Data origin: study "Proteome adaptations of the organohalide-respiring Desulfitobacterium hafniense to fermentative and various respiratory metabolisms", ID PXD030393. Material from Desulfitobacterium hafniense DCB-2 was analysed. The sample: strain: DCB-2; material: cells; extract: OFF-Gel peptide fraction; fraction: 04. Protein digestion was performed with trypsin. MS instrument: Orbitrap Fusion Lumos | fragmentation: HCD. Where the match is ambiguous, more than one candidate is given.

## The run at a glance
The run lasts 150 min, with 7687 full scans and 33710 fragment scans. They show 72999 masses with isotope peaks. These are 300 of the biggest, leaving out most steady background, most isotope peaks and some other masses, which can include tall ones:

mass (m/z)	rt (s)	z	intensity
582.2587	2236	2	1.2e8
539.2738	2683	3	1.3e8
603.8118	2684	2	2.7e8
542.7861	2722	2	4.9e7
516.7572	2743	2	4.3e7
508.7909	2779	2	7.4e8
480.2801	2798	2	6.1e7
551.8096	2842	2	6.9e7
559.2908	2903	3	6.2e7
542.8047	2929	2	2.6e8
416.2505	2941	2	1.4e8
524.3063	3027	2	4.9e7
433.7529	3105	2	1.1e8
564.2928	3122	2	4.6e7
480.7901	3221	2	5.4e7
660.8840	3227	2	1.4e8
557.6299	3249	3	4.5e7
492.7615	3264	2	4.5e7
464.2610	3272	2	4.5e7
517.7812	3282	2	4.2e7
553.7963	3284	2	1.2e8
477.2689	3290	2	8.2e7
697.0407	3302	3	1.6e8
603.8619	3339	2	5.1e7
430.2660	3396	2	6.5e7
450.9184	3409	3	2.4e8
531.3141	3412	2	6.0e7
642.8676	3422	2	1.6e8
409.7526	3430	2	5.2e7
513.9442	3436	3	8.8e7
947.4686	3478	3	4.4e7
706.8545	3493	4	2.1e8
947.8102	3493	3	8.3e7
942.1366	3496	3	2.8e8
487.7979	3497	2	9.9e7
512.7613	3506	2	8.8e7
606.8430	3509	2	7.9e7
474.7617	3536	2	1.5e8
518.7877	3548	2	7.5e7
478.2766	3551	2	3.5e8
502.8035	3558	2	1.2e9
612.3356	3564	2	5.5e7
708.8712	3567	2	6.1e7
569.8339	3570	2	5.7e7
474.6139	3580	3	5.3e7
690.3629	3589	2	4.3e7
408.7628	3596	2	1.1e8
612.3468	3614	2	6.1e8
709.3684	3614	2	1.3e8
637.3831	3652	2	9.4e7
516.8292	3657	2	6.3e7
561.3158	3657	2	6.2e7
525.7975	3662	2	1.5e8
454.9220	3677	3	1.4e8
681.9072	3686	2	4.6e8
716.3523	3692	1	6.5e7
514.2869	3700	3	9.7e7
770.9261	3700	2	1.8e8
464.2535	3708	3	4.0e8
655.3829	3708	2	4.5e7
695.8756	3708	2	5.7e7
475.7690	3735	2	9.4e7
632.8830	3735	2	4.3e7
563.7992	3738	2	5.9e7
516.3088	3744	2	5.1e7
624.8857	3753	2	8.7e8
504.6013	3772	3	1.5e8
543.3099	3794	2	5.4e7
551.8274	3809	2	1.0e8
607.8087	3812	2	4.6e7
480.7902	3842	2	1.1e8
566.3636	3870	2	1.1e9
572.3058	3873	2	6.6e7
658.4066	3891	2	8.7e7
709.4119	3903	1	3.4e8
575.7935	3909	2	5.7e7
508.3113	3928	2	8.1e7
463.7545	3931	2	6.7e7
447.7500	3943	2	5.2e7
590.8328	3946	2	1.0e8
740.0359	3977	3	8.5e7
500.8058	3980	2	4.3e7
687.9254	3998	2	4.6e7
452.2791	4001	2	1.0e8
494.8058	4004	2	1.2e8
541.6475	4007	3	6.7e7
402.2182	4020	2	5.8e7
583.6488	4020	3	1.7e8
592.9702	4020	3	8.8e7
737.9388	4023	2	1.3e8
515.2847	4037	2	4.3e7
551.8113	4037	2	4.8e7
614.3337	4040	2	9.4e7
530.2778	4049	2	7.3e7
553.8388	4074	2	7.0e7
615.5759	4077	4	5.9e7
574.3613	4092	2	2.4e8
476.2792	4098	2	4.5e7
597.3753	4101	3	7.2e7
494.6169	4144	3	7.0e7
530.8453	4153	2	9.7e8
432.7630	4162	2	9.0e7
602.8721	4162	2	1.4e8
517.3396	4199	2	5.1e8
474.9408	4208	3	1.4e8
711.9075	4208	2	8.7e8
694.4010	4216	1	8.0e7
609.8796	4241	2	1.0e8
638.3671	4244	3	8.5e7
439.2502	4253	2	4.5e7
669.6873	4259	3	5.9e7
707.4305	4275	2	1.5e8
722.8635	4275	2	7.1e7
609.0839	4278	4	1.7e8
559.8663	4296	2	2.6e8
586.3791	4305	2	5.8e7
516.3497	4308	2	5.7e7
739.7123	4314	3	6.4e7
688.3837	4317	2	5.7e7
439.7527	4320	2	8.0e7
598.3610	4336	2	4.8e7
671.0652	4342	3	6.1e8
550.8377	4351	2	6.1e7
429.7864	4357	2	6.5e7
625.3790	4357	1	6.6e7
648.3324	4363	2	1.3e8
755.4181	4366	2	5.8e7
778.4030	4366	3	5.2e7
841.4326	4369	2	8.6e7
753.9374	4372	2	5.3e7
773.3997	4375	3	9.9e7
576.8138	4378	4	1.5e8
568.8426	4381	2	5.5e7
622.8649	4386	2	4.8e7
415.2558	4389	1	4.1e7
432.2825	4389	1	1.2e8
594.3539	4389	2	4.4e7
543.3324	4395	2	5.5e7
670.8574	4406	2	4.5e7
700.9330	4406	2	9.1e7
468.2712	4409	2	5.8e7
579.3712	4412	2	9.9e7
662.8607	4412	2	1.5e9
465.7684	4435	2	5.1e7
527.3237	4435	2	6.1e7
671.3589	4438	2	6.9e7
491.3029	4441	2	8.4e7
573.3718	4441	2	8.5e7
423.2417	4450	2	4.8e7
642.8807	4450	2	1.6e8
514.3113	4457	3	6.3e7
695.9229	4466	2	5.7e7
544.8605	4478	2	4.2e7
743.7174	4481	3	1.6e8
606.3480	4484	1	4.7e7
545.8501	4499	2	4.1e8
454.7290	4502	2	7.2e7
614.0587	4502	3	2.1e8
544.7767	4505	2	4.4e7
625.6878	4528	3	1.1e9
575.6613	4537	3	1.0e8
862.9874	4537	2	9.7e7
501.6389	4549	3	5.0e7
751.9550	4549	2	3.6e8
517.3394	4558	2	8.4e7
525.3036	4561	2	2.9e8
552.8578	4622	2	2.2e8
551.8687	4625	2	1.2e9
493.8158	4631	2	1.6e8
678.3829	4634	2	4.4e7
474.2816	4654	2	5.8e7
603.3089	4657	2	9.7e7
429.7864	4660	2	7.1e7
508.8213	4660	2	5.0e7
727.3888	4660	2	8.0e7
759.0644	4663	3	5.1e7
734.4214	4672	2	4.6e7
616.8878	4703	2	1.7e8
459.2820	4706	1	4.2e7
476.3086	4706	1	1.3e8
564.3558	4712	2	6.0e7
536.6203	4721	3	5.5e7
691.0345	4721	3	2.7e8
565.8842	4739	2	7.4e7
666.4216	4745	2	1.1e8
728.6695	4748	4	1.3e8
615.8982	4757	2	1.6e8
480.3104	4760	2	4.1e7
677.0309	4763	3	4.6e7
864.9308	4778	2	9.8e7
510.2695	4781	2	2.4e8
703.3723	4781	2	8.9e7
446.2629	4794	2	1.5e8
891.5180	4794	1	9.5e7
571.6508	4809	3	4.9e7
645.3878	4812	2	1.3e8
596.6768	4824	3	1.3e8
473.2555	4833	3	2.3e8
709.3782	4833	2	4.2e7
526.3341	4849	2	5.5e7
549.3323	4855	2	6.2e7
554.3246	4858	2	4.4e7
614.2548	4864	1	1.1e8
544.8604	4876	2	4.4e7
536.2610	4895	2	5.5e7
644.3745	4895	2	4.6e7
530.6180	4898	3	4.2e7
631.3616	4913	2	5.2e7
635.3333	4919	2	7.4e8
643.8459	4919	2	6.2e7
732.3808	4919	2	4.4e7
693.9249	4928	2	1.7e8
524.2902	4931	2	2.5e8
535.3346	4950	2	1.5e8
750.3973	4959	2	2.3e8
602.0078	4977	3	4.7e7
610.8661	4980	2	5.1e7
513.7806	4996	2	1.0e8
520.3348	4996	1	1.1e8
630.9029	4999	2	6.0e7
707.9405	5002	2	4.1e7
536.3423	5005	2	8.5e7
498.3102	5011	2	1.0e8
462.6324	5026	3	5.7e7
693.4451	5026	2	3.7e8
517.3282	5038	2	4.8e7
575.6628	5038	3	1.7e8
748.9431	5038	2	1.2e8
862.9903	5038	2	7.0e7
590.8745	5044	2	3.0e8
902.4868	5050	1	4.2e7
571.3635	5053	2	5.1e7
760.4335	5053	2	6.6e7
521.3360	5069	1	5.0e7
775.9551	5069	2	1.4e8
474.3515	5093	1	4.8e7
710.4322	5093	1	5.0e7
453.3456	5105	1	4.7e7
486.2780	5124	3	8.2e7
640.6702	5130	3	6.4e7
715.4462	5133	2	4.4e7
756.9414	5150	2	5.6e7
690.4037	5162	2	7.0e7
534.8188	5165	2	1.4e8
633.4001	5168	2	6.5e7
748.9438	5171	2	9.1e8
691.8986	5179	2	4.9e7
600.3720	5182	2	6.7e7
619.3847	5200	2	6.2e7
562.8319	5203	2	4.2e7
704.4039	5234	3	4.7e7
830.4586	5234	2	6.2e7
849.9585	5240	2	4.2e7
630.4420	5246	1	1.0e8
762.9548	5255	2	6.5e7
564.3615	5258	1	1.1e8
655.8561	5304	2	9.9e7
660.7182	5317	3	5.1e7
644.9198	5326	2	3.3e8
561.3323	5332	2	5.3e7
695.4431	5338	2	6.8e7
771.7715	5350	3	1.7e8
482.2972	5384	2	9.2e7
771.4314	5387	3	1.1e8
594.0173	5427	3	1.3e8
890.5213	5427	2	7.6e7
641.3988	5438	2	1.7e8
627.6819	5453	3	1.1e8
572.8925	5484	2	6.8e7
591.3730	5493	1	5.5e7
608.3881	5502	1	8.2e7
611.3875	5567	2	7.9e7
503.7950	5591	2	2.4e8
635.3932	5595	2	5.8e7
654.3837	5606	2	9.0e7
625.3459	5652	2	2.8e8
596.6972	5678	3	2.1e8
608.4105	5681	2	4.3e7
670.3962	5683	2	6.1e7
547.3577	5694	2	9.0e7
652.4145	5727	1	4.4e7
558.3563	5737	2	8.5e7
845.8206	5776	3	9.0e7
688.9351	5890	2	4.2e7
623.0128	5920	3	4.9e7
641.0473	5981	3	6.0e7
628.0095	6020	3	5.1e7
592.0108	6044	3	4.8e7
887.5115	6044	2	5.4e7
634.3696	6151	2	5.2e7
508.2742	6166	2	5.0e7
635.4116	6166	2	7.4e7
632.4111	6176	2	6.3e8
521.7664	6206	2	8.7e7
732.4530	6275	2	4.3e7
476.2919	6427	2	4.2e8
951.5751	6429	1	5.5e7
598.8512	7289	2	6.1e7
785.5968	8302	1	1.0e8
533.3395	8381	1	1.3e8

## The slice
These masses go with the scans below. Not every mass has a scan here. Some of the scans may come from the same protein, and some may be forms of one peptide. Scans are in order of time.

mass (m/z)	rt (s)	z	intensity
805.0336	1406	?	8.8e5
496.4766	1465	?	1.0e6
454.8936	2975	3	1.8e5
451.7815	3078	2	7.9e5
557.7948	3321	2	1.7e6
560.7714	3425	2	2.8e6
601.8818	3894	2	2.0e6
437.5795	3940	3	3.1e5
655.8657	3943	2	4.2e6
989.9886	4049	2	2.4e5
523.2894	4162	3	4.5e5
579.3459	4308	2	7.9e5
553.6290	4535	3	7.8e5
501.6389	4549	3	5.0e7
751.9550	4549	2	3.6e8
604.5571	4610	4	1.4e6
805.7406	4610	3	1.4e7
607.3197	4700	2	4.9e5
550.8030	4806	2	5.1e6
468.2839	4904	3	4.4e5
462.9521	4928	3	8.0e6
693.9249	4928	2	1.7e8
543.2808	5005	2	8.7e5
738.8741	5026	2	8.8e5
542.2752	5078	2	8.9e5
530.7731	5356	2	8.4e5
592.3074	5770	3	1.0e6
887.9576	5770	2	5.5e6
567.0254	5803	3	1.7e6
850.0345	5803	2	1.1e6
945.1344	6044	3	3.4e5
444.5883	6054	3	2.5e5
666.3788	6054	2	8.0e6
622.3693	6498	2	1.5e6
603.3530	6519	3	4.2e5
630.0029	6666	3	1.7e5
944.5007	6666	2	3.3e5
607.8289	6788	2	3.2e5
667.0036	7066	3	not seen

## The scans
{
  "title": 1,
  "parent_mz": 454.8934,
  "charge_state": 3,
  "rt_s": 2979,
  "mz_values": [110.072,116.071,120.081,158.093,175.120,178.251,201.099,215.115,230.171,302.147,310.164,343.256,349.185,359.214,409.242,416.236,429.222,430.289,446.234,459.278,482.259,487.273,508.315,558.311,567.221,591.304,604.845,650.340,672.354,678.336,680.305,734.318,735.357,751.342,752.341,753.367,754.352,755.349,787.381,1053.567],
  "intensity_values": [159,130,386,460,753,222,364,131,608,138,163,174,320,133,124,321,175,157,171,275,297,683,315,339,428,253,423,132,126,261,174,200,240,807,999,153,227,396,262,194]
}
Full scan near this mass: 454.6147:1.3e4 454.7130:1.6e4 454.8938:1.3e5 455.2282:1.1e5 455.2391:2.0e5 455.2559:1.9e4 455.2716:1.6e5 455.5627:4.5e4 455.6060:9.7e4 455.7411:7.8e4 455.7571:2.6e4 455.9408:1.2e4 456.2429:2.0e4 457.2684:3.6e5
Best candidate: (tmt)-EGAANDFTH(ox)R, 75%
Protein: Chaperone protein HtpG (htpG, Q24VT7), if the peptide is right
Fragment annotation:
110.072,H immonium
120.081,F immonium
158.093,y1-NH3
175.120,y1
215.115,y3 2+
230.171,cleaved tag
310.164,y2-H2O
359.214,b1
416.236,b2
429.222,y3
459.278,a3
487.273,b3
558.311,b4
672.354,b5
787.381,b6

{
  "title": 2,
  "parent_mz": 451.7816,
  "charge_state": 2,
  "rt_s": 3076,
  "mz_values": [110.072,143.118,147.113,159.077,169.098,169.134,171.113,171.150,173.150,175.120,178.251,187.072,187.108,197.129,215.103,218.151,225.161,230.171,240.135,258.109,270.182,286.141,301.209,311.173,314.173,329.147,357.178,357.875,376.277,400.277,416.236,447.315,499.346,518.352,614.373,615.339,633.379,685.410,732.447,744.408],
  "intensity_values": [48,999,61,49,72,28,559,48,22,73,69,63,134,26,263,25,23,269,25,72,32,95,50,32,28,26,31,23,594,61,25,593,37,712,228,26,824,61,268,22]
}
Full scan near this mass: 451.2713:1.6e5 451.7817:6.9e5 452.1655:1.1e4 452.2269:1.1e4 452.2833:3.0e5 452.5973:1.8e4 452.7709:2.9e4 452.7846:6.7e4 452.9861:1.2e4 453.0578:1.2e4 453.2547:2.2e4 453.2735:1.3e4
Best candidate: AVVDAAK(tmt), 98%
Protein: Uncharacterized protein (Dhaf_3720, B8FRH6)
Fragment annotation:
143.118,a2
159.077,internal DA-CO
171.113,b2
187.072,internal DA
187.108,internal VD-CO
215.103,internal VD
230.171,cleaved tag
258.109,internal DAA
270.182,b3
286.141,internal VDA
314.173,internal VVD
357.178,internal VDAA
376.277,y1
447.315,y2
518.352,y3
633.379,y4
732.447,y5

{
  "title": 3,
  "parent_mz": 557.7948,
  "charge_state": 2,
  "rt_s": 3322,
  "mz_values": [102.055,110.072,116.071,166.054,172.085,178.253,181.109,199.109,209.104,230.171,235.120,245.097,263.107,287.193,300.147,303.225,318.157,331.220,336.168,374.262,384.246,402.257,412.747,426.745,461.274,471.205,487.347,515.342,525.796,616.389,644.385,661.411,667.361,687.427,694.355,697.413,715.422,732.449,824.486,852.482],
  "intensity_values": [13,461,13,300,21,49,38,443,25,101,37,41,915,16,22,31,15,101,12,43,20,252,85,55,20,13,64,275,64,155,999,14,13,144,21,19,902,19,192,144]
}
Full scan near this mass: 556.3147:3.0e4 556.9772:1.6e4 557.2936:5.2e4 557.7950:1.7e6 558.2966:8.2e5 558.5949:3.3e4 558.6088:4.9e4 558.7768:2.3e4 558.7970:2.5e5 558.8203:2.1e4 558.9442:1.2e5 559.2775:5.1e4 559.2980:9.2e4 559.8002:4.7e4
Best candidate: (tmt)-TALEAHPM(ox), 98%
Protein: Cephalosporin hydroxylase (Dhaf_4184, B8FTV0)
Fragment annotation:
102.055,E immonium
110.072,H immonium
166.054,y1
181.109,internal AH-CO
199.109,y2-CH4SO
209.104,internal AH
230.171,cleaved tag
235.120,internal HP
245.097,y2-H2O
263.107,y2
303.225,a1
331.220,b1
336.168,y3-CH4SO
374.262,a2
384.246,b2-H2O
402.257,b2
426.745,b6 2+
471.205,y4
487.347,a3
515.342,b3
525.796,parent-CH4SO 2+
616.389,a4
644.385,b4
687.427,a5
697.413,b5-H2O
715.422,b5
824.486,a6
852.482,b6

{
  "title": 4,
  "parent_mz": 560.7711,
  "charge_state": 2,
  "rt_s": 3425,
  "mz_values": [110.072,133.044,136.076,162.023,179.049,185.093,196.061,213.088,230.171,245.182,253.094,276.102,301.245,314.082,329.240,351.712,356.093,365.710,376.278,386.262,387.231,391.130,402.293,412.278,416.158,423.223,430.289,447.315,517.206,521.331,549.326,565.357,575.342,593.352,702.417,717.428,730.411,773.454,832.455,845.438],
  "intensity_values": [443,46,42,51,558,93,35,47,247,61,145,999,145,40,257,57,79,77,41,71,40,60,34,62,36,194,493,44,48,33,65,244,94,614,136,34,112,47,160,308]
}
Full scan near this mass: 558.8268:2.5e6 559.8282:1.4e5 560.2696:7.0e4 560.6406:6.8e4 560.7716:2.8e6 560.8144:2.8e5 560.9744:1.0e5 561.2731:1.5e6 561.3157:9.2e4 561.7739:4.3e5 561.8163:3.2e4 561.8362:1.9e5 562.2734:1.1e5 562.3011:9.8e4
Best candidate: (tmt)-VTYHDPC(cam), 98%
Protein: Glycolate oxidase iron-sulfur subunit (Dhaf_4517, B8FWM0)
Fragment annotation:
110.072,H immonium
133.044,C(cam) immonium
136.076,Y immonium
179.049,y1
185.093,internal DP-CO
213.088,internal DP
230.171,cleaved tag
253.094,internal HD
276.102,y2
301.245,a1
329.240,b1
365.710,b4 2+
391.130,y3
402.293,a2
412.278,b2-H2O
416.158,internal YHD
423.223,b5 2+
430.289,b2
517.206,internal TYHD
565.357,a3
575.342,b3-H2O
593.352,b3
702.417,a4
730.411,b4
845.438,b5

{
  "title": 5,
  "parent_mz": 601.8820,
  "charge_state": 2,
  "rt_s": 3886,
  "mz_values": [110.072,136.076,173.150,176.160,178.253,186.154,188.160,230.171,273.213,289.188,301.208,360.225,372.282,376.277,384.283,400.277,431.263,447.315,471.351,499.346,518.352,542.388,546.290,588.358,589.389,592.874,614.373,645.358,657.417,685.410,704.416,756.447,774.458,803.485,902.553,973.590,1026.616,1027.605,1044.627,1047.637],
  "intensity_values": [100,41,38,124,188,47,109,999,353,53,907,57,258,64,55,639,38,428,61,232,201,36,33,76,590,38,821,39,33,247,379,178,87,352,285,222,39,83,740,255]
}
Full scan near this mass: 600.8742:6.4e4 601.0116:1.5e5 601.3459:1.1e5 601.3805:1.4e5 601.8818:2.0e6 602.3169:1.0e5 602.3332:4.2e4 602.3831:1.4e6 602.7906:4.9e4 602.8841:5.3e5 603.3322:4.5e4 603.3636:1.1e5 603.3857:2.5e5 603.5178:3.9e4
Best candidate: (tmt)-AVVDAAK(tmt)A, 99%
Protein: Uncharacterized protein (Dhaf_3720, B8FRH6)
Fragment annotation:
230.171,cleaved tag
273.213,a1
301.208,b1
372.282,a2
400.277,b2
447.315,y2
471.351,a3
499.346,b3
518.352,y3
589.389,y4
592.874,parent-H2O 2+
614.373,b4
657.417,a5
685.410,b5
704.416,y5
756.447,b6
803.485,y6
902.553,y7

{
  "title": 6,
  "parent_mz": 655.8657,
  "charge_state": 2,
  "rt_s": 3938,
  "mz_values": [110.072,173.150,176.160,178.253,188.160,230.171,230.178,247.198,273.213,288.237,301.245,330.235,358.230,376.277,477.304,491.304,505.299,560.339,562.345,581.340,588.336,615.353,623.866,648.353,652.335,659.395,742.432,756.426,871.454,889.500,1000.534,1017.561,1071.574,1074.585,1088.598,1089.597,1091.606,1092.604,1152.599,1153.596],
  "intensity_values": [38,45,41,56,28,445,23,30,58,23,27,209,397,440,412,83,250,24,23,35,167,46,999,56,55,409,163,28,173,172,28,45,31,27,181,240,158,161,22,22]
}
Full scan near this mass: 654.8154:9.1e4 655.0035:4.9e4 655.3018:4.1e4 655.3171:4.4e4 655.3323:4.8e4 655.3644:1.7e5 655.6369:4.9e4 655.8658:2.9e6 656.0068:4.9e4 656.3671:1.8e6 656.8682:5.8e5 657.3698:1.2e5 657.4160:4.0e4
Best candidate: (tmt)-QFM(ox)PADK(tmt), 99%
Protein: Uncharacterized protein (Dhaf_3720, B8FRH6)
Fragment annotation:
230.171,cleaved tag
330.235,a1
358.230,b1
376.277,y1
477.304,a2
491.304,y2
505.299,b2
562.345,y3
588.336,b3-CH4SO
623.866,parent-CH4SO 2+
652.335,b3
659.395,y4
742.432,y5-CH4SO
756.426,b5-CH4SO
871.454,b6-CH4SO
889.500,y6-CH4SO

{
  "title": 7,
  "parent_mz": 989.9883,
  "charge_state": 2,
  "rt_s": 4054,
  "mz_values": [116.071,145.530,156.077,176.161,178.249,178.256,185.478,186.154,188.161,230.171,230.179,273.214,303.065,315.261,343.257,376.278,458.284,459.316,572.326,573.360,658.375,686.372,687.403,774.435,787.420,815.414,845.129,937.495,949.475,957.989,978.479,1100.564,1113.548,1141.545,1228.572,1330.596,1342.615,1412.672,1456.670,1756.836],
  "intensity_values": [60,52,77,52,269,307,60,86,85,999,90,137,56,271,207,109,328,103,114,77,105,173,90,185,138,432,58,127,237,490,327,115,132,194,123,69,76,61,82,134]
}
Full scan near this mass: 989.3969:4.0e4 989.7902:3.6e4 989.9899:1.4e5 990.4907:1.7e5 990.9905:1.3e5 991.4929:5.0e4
Best candidate: (tmt)-IDNNEYYSNNM(ox)K(tmt), 99%
Protein: Uncharacterized protein (Dhaf_3720, B8FRH6)
Fragment annotation:
230.171,cleaved tag
315.261,a1
343.257,b1
376.278,y1
458.284,b2
459.316,y2-CH4SO
572.326,b3
573.360,y3-CH4SO
658.375,a4
686.372,b4
687.403,y4-CH4SO
774.435,y5-CH4SO
787.420,a5
815.414,b5
937.495,y6-CH4SO
957.989,parent-CH4SO 2+
978.479,b6
1100.564,y7-CH4SO
1113.548,a7
1141.545,b7
1228.572,b8
1342.615,b9
1456.670,b10

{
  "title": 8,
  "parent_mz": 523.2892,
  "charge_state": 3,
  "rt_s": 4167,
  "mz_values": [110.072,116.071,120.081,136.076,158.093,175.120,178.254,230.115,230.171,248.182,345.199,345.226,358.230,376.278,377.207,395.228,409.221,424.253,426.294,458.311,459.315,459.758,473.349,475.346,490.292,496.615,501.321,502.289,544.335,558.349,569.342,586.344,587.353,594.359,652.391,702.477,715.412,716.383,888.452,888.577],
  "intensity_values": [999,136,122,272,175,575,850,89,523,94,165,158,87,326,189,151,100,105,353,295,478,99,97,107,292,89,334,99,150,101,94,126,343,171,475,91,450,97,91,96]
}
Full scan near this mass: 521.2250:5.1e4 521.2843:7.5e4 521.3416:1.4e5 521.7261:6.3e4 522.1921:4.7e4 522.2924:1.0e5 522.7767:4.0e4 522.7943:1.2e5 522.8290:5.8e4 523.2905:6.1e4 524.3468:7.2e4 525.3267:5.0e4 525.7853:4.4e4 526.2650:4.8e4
Best candidate: (tmt)-M(ox)LPEHQELLGR, 99%
Protein: Ribosomal RNA small subunit methyltransferase G (rsmG, Q24MA0)
Fragment annotation:
110.072,H immonium
158.093,y1-NH3
175.120,y1
230.171,cleaved tag
345.226,y3
377.207,b1
426.294,b2-CH4SO
458.311,y4
490.292,b2
652.391,b4-CH4SO
715.412,y6
716.383,b4

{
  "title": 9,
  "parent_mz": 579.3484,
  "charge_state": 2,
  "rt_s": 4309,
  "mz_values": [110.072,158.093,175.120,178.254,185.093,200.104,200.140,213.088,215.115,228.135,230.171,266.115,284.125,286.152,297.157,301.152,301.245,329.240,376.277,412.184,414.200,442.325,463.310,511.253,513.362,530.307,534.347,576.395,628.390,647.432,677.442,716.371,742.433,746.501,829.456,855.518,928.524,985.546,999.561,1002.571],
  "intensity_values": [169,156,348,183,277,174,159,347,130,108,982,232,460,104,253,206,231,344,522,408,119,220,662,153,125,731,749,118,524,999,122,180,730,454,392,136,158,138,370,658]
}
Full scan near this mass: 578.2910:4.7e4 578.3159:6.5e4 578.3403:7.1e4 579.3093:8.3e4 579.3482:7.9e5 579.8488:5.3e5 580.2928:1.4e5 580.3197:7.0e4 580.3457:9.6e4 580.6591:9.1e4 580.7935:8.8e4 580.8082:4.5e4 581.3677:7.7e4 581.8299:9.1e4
Best candidate: (tmt)-VIADNIAGR, 99%
Protein: FAD-dependent pyridine nucleotide-disulphide oxidoreductase (Dhaf_0250, B8G0P9)
Fragment annotation:
158.093,y1-NH3
175.120,y1
215.115,y2-NH3
230.171,cleaved tag
286.152,y3-NH3
301.245,a1
329.240,b1
414.200,internal IADN
442.325,b2
513.362,b3
530.307,y5
628.390,b4
716.371,y7
742.433,b5
829.456,y8
855.518,b6

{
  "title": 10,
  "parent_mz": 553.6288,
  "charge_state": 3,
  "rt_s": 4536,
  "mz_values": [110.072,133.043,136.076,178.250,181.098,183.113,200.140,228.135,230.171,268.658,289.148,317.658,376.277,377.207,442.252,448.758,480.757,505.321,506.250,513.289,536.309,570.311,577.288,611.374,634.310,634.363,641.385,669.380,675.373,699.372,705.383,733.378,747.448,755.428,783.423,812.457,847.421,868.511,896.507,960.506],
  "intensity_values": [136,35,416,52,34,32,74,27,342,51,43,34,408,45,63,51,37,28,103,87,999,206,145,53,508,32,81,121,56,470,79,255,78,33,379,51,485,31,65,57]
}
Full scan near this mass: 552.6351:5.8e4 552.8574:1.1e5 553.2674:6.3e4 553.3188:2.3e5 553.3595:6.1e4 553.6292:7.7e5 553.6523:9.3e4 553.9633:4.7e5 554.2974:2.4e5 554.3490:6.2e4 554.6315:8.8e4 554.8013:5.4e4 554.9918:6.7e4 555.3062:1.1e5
Best candidate: (tmt)-M(ox)EAGVNLYC(cam)K(tmt), 99%
Protein: Chaperone protein HtpG (htpG, Q24VT7)
Fragment annotation:
133.043,C(cam) immonium
136.076,Y immonium
200.140,internal NL-CO
228.135,internal NL
230.171,cleaved tag
268.658,y2 2+
376.277,y1
377.207,b1
442.252,b2-CH4SO
506.250,b2
513.289,y6 2+
536.309,y2
570.311,b4-CH4SO
577.288,b3
634.310,b4
669.380,b5-CH4SO
699.372,y3
705.383,a5
733.378,b5
783.423,b6-CH4SO
812.457,y4
847.421,b6
896.507,b7-CH4SO
960.506,b7

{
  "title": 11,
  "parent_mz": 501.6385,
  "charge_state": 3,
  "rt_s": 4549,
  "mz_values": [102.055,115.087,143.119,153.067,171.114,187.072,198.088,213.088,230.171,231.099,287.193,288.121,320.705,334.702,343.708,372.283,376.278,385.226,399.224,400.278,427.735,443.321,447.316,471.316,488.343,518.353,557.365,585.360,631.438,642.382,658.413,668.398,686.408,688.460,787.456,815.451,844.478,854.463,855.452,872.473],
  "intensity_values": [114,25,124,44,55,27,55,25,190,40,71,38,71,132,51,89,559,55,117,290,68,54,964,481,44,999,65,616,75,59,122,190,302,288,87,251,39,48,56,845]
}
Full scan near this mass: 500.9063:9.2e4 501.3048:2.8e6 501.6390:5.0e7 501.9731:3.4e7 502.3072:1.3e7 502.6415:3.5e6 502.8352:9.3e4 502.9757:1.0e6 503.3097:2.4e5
Best candidate: (tmt)-GLANTEGLAAK(tmt), 99%
Protein: Uncharacterized protein (Dhaf_3720, B8FRH6)
Fragment annotation:
102.055,E immonium
143.119,internal GL-CO
171.114,internal GL
187.072,internal EG
213.088,internal TE-H2O
230.171,cleaved tag
231.099,internal TE
287.193,b1
288.121,internal TEG
372.283,a2
376.278,y1
400.278,b2
443.321,a3
447.316,y2
471.316,b3
518.353,y3
557.365,a4
585.360,b4
631.438,y4
658.413,a5
668.398,b5-H2O
686.408,b5
688.460,y5
787.456,a6
815.451,b6
844.478,a7
854.463,b7-H2O
855.452,b7-NH3
872.473,b7

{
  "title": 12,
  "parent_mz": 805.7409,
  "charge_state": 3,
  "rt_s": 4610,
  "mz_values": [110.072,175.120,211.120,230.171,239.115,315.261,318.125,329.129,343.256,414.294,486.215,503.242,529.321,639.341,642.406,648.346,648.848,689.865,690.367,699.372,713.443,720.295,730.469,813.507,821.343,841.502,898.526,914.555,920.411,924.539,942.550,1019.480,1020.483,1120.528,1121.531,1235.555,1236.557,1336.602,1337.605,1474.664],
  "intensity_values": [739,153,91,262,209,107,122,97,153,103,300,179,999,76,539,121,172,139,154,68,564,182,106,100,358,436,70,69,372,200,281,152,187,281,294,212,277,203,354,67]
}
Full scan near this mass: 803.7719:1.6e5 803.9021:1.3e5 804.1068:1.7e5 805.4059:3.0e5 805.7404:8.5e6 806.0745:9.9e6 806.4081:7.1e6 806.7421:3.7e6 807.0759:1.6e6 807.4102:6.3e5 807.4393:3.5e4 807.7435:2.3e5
Best candidate: (tmt)-IADIAQTHTDTVVTGC(cam)PAC(cam)R, 99%
Protein: Glycolate oxidase iron-sulfur subunit (Dhaf_4517, B8FWM0)
Fragment annotation:
110.072,H immonium
175.120,y1
211.120,internal TH-CO
230.171,cleaved tag
239.115,internal TH
315.261,a1
318.125,y2-NH3
329.129,internal C(cam)PA
343.256,b1
414.294,b2
486.215,y4-NH3
503.242,y4
529.321,b3
639.341,b10-H2O 2+
642.406,b4
648.346,b10 2+
648.848,b10 2+ isotope
689.865,b11-H2O 2+
690.367,b11-H2O 2+ isotope
713.443,b5
720.295,y6
813.507,a6
821.343,y7
841.502,b6
914.555,a7
920.411,y8
924.539,b7-H2O
942.550,b7
1019.480,y9
1020.483,y9 isotope
1120.528,y10
1121.531,y10 isotope
1235.555,y11
1236.557,y11 isotope
1336.602,y12

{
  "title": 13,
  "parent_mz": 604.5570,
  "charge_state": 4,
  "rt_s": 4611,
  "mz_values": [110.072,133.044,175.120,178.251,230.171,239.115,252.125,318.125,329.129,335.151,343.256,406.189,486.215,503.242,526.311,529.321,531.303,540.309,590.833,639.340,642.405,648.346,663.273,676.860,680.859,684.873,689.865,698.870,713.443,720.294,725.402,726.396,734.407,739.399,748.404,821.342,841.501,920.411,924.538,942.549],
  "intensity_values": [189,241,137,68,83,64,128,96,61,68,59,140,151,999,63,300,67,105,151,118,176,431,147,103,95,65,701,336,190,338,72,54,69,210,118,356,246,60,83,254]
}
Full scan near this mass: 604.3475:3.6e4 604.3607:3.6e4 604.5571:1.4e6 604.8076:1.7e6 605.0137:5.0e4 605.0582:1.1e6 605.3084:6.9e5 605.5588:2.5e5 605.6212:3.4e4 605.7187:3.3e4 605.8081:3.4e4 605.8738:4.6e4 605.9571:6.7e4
The same neutral mass as scan 12, in a different charge state and at about the same time. Shared peaks include scan 12's b6, b7, b10 2+, y1, y4, y6, y7 and y8.
Best candidate: (tmt)-IADIAQTHTDTVVTGC(cam)PAC(cam)R, 99%
Protein: Glycolate oxidase iron-sulfur subunit (Dhaf_4517, B8FWM0)
Fragment annotation:
110.072,H immonium
133.044,C(cam) immonium
175.120,y1
230.171,cleaved tag
239.115,internal TH
252.125,y4 2+
318.125,y2-NH3
329.129,internal C(cam)PA
335.151,y2
343.256,b1
406.189,y3
486.215,y4-NH3
503.242,y4
529.321,b3
531.303,b8-H2O 2+
540.309,b8 2+
590.833,b9 2+
639.340,b10-H2O 2+
642.405,b4
648.346,b10 2+
663.273,y5
689.865,b11-H2O 2+
698.870,b11 2+
713.443,b5
720.294,y6
739.399,b12-H2O 2+
748.404,b12 2+
821.342,y7
841.501,b6
920.411,y8
924.538,b7-H2O
942.549,b7

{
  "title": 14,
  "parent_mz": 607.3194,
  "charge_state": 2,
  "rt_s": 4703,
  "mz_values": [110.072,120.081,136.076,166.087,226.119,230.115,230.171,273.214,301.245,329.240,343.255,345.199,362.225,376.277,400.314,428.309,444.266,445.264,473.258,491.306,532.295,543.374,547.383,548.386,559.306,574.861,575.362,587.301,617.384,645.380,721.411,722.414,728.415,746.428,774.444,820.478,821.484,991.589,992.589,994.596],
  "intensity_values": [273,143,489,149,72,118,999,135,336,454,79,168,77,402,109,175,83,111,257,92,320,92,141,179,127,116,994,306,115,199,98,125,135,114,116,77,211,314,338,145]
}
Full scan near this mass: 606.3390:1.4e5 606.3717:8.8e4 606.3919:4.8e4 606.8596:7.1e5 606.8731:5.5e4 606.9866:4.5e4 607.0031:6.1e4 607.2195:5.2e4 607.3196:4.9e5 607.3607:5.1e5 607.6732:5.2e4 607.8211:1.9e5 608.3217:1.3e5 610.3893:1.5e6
Best candidate: (tmt)-TGGSLTQSSF, 85%
Protein: Orn/Lys/Arg decarboxylase major region (Dhaf_0181, B8FZG6)
Fragment annotation:
120.081,F immonium
166.087,y1
230.171,cleaved tag
445.264,b3
532.295,b4
617.384,a5
645.380,b5
728.415,b6-H2O
746.428,b6

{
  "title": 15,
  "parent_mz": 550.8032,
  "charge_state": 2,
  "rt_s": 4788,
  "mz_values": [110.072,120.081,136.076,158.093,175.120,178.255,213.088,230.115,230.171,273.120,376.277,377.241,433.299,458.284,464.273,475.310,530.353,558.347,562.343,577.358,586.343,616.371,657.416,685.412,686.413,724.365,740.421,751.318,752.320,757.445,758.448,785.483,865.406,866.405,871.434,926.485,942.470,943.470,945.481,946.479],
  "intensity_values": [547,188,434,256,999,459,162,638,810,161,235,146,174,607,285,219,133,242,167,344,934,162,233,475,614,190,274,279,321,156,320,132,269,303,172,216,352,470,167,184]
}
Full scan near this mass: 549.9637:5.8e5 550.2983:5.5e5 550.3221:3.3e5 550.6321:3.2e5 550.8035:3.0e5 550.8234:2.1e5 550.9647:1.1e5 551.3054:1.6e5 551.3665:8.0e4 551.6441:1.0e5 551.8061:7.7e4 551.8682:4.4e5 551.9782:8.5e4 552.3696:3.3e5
Best candidate: (tmt)-FSIYADR, 98%
Protein: Ribosomal RNA small subunit methyltransferase G (rsmG, Q24MA0)
Fragment annotation:
120.081,F immonium
136.076,Y immonium
158.093,y1-NH3
175.120,y1
230.171,cleaved tag
273.120,y2-NH3
377.241,b1
464.273,b2
577.358,b3
724.365,y6
740.421,b4
926.485,b6

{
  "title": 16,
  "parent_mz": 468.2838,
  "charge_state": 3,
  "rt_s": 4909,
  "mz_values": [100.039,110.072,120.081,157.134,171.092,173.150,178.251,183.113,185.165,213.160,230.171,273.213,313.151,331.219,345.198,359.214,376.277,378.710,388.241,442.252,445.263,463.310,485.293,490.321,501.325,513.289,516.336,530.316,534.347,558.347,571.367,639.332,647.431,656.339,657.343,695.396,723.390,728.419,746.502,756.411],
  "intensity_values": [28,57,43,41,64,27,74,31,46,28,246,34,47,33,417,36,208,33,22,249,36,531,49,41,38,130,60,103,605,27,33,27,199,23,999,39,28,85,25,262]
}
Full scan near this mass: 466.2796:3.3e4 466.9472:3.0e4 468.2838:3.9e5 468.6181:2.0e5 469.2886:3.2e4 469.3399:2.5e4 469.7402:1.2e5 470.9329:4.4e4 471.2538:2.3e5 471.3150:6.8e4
Best candidate: no peptide assigned

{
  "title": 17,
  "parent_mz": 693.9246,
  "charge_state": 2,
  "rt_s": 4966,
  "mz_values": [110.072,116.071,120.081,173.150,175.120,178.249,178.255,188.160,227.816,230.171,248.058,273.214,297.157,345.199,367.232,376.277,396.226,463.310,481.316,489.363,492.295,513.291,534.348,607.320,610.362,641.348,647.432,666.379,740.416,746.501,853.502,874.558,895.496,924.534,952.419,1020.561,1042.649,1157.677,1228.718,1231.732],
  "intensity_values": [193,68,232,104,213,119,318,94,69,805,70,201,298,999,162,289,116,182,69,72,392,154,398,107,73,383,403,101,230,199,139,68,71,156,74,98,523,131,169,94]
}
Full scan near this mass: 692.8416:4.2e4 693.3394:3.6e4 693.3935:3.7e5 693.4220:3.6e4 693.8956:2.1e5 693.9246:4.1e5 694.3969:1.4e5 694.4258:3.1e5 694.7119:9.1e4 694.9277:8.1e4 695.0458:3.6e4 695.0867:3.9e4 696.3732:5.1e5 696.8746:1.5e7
Best candidate: (tmt)-DPAQVLASK(tmt), 99%
Protein: Uncharacterized protein (Dhaf_3720, B8FRH6)
Fragment annotation:
230.171,cleaved tag
297.157,internal PAQ
345.199,b1
376.277,y1
396.226,internal PAQV
463.310,y2
513.291,b3
534.348,y3
641.348,b4
647.432,y4
740.416,b5
746.501,y5
853.502,b6
874.558,y6
924.534,b7
1042.649,y8

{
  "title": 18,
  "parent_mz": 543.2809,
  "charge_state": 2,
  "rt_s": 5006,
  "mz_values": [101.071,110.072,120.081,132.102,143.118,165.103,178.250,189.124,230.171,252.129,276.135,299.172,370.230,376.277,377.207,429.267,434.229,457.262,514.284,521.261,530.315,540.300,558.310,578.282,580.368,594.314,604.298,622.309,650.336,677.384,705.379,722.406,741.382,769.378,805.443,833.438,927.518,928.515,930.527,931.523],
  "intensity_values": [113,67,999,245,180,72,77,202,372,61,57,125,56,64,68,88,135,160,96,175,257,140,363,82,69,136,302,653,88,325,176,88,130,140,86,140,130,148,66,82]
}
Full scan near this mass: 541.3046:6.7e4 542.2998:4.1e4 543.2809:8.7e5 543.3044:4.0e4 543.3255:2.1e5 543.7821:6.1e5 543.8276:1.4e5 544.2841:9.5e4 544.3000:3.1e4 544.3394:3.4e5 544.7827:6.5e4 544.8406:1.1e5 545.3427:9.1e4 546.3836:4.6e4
Best candidate: (tmt)-M(ox)GSTFQGL, 99%
Protein: Glycolate oxidase iron-sulfur subunit (Dhaf_4517, B8FWM0)
Fragment annotation:
101.071,Q immonium
120.081,F immonium
132.102,y1
189.124,y2
230.171,cleaved tag
276.135,internal FQ
299.172,y3-H2O
370.230,b2-CH4SO
377.207,b1
434.229,b2
457.262,b3-CH4SO
521.261,b3
558.310,b4-CH4SO
594.314,a4
604.298,b4-H2O
622.309,b4
705.379,b5-CH4SO
741.382,a5
769.378,b5
833.438,b6-CH4SO

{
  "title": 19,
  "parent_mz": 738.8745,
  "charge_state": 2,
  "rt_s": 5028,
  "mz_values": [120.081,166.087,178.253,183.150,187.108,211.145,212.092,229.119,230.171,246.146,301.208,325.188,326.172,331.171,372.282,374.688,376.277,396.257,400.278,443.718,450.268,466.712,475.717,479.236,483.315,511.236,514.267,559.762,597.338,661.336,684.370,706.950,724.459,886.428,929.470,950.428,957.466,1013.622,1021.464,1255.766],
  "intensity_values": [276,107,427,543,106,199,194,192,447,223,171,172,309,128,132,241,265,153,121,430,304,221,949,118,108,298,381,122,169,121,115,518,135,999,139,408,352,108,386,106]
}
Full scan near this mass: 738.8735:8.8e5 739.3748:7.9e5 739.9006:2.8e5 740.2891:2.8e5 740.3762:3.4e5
Best candidate: (tmt)-M(ox)HFSSDAPINL, 80% or (tmt)-MH(ox)FSSDAPINL, 20%
Protein: Chaperone protein HtpG (htpG, Q24VT7)
Fragment annotation (first sequence):
120.081,F immonium
229.119,y2-NH3
230.171,cleaved tag
246.146,y2
325.188,internal PIN
450.268,b2-CH4SO
466.712,b6-H2O 2+
475.717,b6 2+
511.236,b7 2+
514.267,b2
559.762,b8 2+
597.338,b3-CH4SO
661.336,b3
684.370,b4-CH4SO
886.428,b6-CH4SO
950.428,b6
957.466,b7-CH4SO
1021.464,b7

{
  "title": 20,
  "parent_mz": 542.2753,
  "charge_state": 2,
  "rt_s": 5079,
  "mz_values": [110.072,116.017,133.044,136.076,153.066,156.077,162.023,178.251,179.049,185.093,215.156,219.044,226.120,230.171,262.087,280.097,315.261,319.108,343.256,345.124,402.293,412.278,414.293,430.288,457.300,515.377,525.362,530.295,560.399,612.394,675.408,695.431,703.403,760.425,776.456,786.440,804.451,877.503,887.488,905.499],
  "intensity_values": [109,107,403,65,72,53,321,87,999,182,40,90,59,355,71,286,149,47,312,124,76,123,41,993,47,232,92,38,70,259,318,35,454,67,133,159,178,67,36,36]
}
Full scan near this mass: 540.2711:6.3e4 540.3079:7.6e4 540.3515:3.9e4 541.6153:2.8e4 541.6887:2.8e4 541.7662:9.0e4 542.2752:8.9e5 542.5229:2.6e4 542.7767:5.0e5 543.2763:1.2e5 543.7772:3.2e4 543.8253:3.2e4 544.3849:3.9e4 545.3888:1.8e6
Best candidate: (tmt)-LSLC(cam)TTC(cam), 98%
Protein: Glycolate oxidase iron-sulfur subunit (Dhaf_4517, B8FWM0)
Fragment annotation:
133.044,C(cam) immonium
179.049,y1
230.171,cleaved tag
262.087,y2-H2O
280.097,y2
315.261,a1
343.256,b1
402.293,a2
412.278,b2-H2O
430.288,b2
515.377,a3
525.362,b3-H2O
675.408,a4
703.403,b4
776.456,a5
786.440,b5-H2O
804.451,b5
877.503,a6
887.488,b6-H2O
905.499,b6

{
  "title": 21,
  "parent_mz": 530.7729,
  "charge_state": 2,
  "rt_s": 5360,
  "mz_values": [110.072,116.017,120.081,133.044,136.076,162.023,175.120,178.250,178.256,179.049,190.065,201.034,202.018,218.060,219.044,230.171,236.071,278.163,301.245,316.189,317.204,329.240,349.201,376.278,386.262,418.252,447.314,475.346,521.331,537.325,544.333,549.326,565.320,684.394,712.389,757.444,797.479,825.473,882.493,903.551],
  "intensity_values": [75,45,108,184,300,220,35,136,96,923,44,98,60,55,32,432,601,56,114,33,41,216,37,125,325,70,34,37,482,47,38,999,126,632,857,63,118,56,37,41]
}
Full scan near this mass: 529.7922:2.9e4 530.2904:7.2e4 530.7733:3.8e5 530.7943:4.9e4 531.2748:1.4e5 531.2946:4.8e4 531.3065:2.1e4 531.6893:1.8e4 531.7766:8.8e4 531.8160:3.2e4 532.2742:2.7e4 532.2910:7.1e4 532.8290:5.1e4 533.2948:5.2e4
Best candidate: (tmt)-VGYYIGC(cam), 99%
Protein: Glycolate oxidase iron-sulfur subunit (Dhaf_4517, B8FWM0)
Fragment annotation:
133.044,C(cam) immonium
136.076,Y immonium
179.049,y1
218.060,y2-H2O
230.171,cleaved tag
236.071,y2
301.245,a1
329.240,b1
386.262,b2
521.331,a3
549.326,b3
684.394,a4
712.389,b4
797.479,a5
825.473,b5
882.493,b6

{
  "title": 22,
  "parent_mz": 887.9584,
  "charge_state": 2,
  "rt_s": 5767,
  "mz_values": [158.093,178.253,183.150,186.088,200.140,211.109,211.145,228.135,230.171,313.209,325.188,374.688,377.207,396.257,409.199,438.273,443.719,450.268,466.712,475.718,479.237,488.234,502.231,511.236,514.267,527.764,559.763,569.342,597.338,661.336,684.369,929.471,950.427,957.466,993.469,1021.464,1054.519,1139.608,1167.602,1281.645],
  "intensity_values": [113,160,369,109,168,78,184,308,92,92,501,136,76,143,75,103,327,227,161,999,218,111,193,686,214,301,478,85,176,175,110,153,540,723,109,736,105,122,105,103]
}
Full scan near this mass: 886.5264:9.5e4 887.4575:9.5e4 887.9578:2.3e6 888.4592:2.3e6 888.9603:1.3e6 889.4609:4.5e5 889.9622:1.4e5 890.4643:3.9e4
Best candidate: (tmt)-M(ox)HFSSDAPINLNAL, 75%
Protein: Chaperone protein HtpG (htpG, Q24VT7), if the peptide is right
Fragment annotation:
230.171,cleaved tag
325.188,internal PIN
377.207,b1
438.273,internal PINL
450.268,b2-CH4SO
502.231,b7-H2O 2+
511.236,b7 2+
514.267,b2
559.763,b8 2+
597.338,b3-CH4SO
661.336,b3
684.369,b4-CH4SO
950.427,b6
957.466,b7-CH4SO
993.469,a7
1021.464,b7
1054.519,b8-CH4SO
1167.602,b9-CH4SO
1281.645,b10-CH4SO

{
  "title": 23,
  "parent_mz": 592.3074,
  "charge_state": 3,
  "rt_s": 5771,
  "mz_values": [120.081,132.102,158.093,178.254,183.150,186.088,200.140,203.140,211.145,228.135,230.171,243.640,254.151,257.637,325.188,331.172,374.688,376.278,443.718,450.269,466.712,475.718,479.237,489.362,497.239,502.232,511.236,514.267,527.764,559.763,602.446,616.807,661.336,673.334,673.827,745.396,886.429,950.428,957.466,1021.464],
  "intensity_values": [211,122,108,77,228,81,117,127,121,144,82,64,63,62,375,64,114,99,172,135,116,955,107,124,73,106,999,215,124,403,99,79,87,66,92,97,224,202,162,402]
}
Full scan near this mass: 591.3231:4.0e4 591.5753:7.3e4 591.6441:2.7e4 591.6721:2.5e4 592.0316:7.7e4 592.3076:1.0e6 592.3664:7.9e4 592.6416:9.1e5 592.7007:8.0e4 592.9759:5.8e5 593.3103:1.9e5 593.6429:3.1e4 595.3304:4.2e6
Best candidate: (tmt)-M(ox)HFSSDAPINLNAL, 75% or (tmt)-MH(ox)FSSDAPINLNAL, 20%
Protein: Chaperone protein HtpG (htpG, Q24VT7)
Fragment annotation (first sequence):
120.081,F immonium
132.102,y1
158.093,internal NA-CO
183.150,internal PI-CO
186.088,internal NA
200.140,internal IN-CO
203.140,y2
211.145,internal PI
228.135,internal IN
230.171,cleaved tag
257.637,b2 2+
325.188,internal PIN
331.172,b3 2+
374.688,b4 2+
450.269,b2-CH4SO
466.712,b6-H2O 2+
475.718,b6 2+
502.232,b7-H2O 2+
511.236,b7 2+
514.267,b2
559.763,b8 2+
661.336,b3
886.429,b6-CH4SO
950.428,b6
957.466,b7-CH4SO
1021.464,b7

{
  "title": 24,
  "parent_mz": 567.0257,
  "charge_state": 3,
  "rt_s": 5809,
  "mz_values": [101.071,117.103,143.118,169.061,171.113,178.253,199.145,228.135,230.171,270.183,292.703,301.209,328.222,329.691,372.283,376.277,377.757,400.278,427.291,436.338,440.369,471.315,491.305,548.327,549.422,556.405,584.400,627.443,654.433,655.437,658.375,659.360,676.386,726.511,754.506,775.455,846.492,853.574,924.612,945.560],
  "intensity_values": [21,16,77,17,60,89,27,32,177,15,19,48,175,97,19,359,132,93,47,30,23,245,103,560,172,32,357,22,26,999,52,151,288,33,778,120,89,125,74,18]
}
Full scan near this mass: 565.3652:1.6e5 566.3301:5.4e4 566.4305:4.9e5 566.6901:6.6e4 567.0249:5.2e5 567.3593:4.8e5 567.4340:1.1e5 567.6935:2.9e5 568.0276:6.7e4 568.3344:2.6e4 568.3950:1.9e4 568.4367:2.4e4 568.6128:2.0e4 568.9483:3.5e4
Best candidate: (tmt)-AVAIAVVAVQGDK(tmt), 99%
Protein: Uncharacterized protein (Dhaf_3720, B8FRH6)
Fragment annotation:
101.071,Q immonium
143.118,internal VA-CO
171.113,internal VA
199.145,internal VV
228.135,internal VQ
230.171,cleaved tag
270.183,internal AVV
301.209,b1
329.691,y4-H2O 2+
372.283,a2
376.277,y1
400.278,b2
471.315,b3
491.305,y2
548.327,y3
556.405,a4
584.400,b4
627.443,a5
655.437,b5
658.375,y4-H2O
659.360,y4-NH3
676.386,y4
726.511,a6
754.506,b6
775.455,y5
846.492,y6
853.574,b7
924.612,b8
945.560,y7

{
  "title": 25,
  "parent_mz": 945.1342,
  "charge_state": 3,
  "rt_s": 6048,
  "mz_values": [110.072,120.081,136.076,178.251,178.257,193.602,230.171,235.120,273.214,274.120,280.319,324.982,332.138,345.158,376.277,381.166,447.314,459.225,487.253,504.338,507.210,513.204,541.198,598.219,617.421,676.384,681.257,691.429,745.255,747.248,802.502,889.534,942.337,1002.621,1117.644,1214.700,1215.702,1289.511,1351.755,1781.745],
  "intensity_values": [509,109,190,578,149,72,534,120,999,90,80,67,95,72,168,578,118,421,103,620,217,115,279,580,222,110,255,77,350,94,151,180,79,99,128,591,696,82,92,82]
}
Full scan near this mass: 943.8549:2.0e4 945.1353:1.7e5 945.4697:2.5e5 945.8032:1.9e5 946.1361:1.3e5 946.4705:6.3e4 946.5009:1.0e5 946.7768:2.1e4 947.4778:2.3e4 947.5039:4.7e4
Best candidate: (tmt)-C(triox)C(cam)GM(ox)AGSFYLVHPDLSGQIGAK(tmt), 90%
Protein: Glycolate oxidase iron-sulfur subunit (Dhaf_4517, B8FWM0)
Fragment annotation:
110.072,H immonium
120.081,F immonium
136.076,Y immonium
230.171,cleaved tag
235.120,internal HP
376.277,y1
381.166,b1
447.314,y2
504.338,y3
513.204,a2
541.198,b2
598.219,b3
617.421,y4
676.384,y11 2+
681.257,b4-CH4SO
745.255,b4
802.502,y6
889.534,y7
942.337,b7-H2O
1002.621,y8
1117.644,y9
1214.700,y10
1215.702,y10 isotope
1351.755,y11

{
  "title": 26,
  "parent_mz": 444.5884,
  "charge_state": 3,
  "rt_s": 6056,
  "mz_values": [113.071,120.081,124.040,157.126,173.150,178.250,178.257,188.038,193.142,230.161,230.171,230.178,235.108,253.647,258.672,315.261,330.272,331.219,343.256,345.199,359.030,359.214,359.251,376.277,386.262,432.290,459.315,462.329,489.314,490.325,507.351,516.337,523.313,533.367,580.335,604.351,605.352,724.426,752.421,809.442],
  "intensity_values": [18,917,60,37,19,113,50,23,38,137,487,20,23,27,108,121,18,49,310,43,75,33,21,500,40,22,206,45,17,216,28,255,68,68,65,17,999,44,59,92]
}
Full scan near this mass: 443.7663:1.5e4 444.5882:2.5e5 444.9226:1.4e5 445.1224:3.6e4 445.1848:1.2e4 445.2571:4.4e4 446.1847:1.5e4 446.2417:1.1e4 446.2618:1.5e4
Best candidate: (tmt)-LFDFGM(ox)K(tmt), 99%
Protein: Glycolate oxidase iron-sulfur subunit (Dhaf_4517, B8FWM0)
Fragment annotation:
120.081,F immonium
230.171,cleaved tag
253.647,y2-NH3 2+
315.261,a1
343.256,b1
359.251,y1-NH3
376.277,y1
459.315,y2-CH4SO
462.329,a2
490.325,b2
516.337,y3-CH4SO
523.313,y2
580.335,y3
605.352,b3
724.426,a4
752.421,b4
809.442,b5

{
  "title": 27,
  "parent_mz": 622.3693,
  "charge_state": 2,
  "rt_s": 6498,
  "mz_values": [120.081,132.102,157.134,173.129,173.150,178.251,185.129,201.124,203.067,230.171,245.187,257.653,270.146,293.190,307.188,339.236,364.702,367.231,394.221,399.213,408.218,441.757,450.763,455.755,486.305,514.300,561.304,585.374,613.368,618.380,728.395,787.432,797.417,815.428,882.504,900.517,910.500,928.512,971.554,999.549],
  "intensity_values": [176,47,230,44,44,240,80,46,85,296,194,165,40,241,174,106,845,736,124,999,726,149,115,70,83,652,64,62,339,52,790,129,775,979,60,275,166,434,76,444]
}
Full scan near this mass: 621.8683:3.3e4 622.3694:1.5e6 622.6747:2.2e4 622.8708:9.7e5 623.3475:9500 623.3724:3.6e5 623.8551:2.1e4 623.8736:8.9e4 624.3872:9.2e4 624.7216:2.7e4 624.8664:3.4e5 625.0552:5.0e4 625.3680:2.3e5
Best candidate: (tmt)-HFVDSLALL, 99%
Protein: Ribosomal RNA small subunit methyltransferase G (rsmG, Q24MA0)
Fragment annotation:
120.081,F immonium
132.102,y1
157.134,internal LA-CO
173.129,internal SL-CO
185.129,internal LA
201.124,internal SL
203.067,internal DS
230.171,cleaved tag
245.187,y2
339.236,a1
364.702,b4 2+
367.231,b1
399.213,b5-H2O 2+
408.218,b5 2+
455.755,b6-H2O 2+
486.305,a2
514.300,b2
585.374,a3
613.368,b3
728.395,b4
787.432,a5
797.417,b5-H2O
815.428,b5
900.517,a6
910.500,b6-H2O
928.512,b6
971.554,a7
999.549,b7

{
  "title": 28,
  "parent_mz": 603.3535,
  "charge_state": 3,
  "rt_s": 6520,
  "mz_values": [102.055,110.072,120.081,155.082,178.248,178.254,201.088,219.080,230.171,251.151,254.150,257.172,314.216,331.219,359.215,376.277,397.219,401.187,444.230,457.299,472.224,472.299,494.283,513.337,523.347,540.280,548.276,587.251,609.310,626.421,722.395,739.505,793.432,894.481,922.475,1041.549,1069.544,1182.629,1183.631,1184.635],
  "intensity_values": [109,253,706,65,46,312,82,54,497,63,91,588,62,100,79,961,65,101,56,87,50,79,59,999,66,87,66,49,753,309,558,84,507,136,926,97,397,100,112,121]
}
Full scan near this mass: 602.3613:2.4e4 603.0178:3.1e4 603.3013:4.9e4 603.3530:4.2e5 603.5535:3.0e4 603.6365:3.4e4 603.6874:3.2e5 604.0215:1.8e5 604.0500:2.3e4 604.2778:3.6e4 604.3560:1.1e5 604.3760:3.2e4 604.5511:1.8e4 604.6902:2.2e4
Best candidate: (tmt)-TYDIAEFLIHK(tmt), 99%
Protein: Glycolate oxidase iron-sulfur subunit (Dhaf_4517, B8FWM0)
Fragment annotation:
102.055,E immonium
110.072,H immonium
120.081,F immonium
201.088,internal AE
230.171,cleaved tag
251.151,internal IH
257.172,y2 2+
331.219,b1
376.277,y1
494.283,b2
513.337,y2
609.310,b3
626.421,y3
722.395,b4
739.505,y4
793.432,b5
894.481,a6
922.475,b6
1041.549,a7
1069.544,b7
1182.629,b8
1183.631,b8 isotope
1184.635,b8 2nd isotope

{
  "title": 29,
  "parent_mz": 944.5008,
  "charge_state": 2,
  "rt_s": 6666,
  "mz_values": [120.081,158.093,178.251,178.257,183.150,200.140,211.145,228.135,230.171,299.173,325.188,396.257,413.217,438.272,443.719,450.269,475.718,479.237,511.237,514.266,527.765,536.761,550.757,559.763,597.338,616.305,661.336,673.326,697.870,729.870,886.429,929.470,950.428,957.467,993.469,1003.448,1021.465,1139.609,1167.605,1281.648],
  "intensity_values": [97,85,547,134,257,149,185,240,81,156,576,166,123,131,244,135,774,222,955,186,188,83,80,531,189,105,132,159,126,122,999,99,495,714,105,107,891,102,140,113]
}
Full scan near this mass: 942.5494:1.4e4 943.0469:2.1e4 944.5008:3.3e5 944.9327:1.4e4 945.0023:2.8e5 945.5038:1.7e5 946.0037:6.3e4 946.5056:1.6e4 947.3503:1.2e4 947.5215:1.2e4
Best candidate: (tmt)-M(ox)HFSSDAPINLNALL, 95% or (tmt)-MH(ox)FSSDAPINLNALL, 5%
Protein: Chaperone protein HtpG (htpG, Q24VT7)
Fragment annotation (first sequence):
120.081,F immonium
230.171,cleaved tag
299.173,internal LNA
325.188,internal PIN
413.217,internal NLNA
438.272,internal PINL
450.269,b2-CH4SO
511.237,b7 2+
514.266,b2
550.757,b8-H2O 2+
559.763,b8 2+
597.338,b3-CH4SO
616.305,b9 2+
661.336,b3
673.326,b10 2+
729.870,b11 2+
886.429,b6-CH4SO
950.428,b6
957.467,b7-CH4SO
993.469,a7
1003.448,b7-H2O
1021.465,b7
1167.605,b9-CH4SO
1281.648,b10-CH4SO

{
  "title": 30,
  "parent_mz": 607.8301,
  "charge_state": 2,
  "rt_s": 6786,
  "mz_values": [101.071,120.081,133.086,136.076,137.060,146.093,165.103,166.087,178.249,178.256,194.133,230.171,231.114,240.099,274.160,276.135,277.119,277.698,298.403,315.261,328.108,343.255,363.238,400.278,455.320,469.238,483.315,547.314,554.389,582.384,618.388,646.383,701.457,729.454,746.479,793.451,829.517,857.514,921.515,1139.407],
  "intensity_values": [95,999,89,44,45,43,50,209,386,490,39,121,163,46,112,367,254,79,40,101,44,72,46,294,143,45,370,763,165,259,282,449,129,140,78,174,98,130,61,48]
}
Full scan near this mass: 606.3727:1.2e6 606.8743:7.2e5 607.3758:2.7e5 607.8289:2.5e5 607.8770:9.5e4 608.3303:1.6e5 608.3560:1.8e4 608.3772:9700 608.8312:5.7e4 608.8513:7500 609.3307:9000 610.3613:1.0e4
Best candidate: (tmt)-LGM(ox)VFQQF, 99%
Protein: ABC transporter related (Dhaf_2298, B8FT95)
Fragment annotation:
101.071,Q immonium
120.081,F immonium
166.087,y1
230.171,cleaved tag
276.135,y2-H2O
277.119,y2-NH3
315.261,a1
343.255,b1
400.278,b2
483.315,b3-CH4SO
547.314,b3
582.384,b4-CH4SO
618.388,a4
646.383,b4
729.454,b5-CH4SO
793.451,b5
857.514,b6-CH4SO
921.515,b6

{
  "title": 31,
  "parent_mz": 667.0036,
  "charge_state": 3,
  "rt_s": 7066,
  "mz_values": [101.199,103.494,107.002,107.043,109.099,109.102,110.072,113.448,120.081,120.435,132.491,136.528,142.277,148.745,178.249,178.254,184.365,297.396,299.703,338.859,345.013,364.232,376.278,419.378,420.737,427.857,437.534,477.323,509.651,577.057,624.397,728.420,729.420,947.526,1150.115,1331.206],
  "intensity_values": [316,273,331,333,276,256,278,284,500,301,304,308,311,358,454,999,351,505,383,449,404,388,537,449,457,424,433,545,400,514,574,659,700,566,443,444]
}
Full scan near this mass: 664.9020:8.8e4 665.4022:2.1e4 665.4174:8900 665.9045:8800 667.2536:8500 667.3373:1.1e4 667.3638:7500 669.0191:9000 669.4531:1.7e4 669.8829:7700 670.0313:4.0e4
Best candidate: unassigned

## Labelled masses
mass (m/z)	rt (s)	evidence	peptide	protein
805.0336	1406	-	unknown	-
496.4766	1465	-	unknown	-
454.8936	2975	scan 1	(tmt)-EGAANDFTH(ox)R (uncertain)	htpG, if the peptide is right
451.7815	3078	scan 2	AVVDAAK(tmt)	Uncharacterized protein (B8FRH6)
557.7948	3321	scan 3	(tmt)-TALEAHPM(ox)	Cephalosporin hydroxylase (B8FTV0)
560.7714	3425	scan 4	(tmt)-VTYHDPC(cam)	Glycolate oxidase iron-sulfur subunit (B8FWM0)
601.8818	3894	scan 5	(tmt)-AVVDAAK(tmt)A	Uncharacterized protein (B8FRH6)
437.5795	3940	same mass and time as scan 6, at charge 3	(tmt)-QFM(ox)PADK(tmt)	Uncharacterized protein (B8FRH6)
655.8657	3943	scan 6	(tmt)-QFM(ox)PADK(tmt)	Uncharacterized protein (B8FRH6)
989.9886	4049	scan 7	(tmt)-IDNNEYYSNNM(ox)K(tmt)	Uncharacterized protein (B8FRH6)
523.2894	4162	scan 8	(tmt)-M(ox)LPEHQELLGR	rsmG
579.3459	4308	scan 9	(tmt)-VIADNIAGR	FAD-dependent pyridine nucleotide-disulphide oxidoreductase (B8G0P9)
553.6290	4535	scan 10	(tmt)-M(ox)EAGVNLYC(cam)K(tmt)	htpG
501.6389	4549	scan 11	(tmt)-GLANTEGLAAK(tmt)	Uncharacterized protein (B8FRH6)
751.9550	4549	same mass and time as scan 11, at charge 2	(tmt)-GLANTEGLAAK(tmt)	Uncharacterized protein (B8FRH6)
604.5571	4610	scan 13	(tmt)-IADIAQTHTDTVVTGC(cam)PAC(cam)R	Glycolate oxidase iron-sulfur subunit (B8FWM0)
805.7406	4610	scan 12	(tmt)-IADIAQTHTDTVVTGC(cam)PAC(cam)R	Glycolate oxidase iron-sulfur subunit (B8FWM0)
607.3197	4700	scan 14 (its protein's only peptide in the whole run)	(tmt)-TGGSLTQSSF	Orn/Lys/Arg decarboxylase major region (B8FZG6) (rests on one peptide)
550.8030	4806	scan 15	(tmt)-FSIYADR	rsmG
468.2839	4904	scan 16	unknown	-
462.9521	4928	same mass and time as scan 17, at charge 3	(tmt)-DPAQVLASK(tmt)	Uncharacterized protein (B8FRH6)
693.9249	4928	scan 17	(tmt)-DPAQVLASK(tmt)	Uncharacterized protein (B8FRH6)
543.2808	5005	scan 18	(tmt)-M(ox)GSTFQGL	Glycolate oxidase iron-sulfur subunit (B8FWM0)
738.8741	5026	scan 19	(tmt)-M(ox)HFSSDAPINL (site uncertain)	htpG
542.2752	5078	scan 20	(tmt)-LSLC(cam)TTC(cam)	Glycolate oxidase iron-sulfur subunit (B8FWM0)
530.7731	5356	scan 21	(tmt)-VGYYIGC(cam)	Glycolate oxidase iron-sulfur subunit (B8FWM0)
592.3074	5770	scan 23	(tmt)-M(ox)HFSSDAPINLNAL (site uncertain)	htpG
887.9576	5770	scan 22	(tmt)-M(ox)HFSSDAPINLNAL (uncertain)	htpG, if the peptide is right
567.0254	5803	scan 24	(tmt)-AVAIAVVAVQGDK(tmt)	Uncharacterized protein (B8FRH6)
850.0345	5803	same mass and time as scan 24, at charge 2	(tmt)-AVAIAVVAVQGDK(tmt)	Uncharacterized protein (B8FRH6)
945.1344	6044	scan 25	(tmt)-C(triox)C(cam)GM(ox)AGSFYLVHPDLSGQIGAK(tmt)	Glycolate oxidase iron-sulfur subunit (B8FWM0)
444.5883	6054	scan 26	(tmt)-LFDFGM(ox)K(tmt)	Glycolate oxidase iron-sulfur subunit (B8FWM0)
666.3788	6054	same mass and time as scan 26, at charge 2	(tmt)-LFDFGM(ox)K(tmt)	Glycolate oxidase iron-sulfur subunit (B8FWM0)
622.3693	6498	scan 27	(tmt)-HFVDSLALL	rsmG
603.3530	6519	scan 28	(tmt)-TYDIAEFLIHK(tmt)	Glycolate oxidase iron-sulfur subunit (B8FWM0)
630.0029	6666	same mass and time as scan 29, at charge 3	(tmt)-M(ox)HFSSDAPINLNALL (site uncertain)	htpG
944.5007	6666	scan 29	(tmt)-M(ox)HFSSDAPINLNALL (site uncertain)	htpG
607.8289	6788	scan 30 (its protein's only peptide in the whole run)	(tmt)-LGM(ox)VFQQF	ABC transporter related (B8FT95) (rests on one peptide)
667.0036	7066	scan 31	unknown	-

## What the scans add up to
- Scans 2, 5, 6, 7, 11, 17 and 24: 7 peptides of Uncharacterized protein (Dhaf_3720, B8FRH6). These scans cover residues 50-62, 72-78, 81-91, 95-115 and 174-181 of its 183 residues.
- Scans 4, 12, 13, 18, 20, 21, 25, 26 and 28: 8 peptides of Glycolate oxidase iron-sulfur subunit (Dhaf_4517, B8FWM0). These scans cover residues 65-71, 117-131, 182-188, 289-299, 314-320, 353-374 and 376-395 of its 434 residues.
- Scans 8, 15 and 27: 3 peptides of Ribosomal RNA small subunit methyltransferase G (rsmG, Q24MA0). These scans cover residues 1-11, 29-35 and 58-66 of its 239 residues.
- Scans 10, 19, 23 and 29: 4 peptides of Chaperone protein HtpG (htpG, Q24VT7). These scans cover residues 252-266 and 281-290 of its 614 residues. Scans 1 and 22 may belong here too.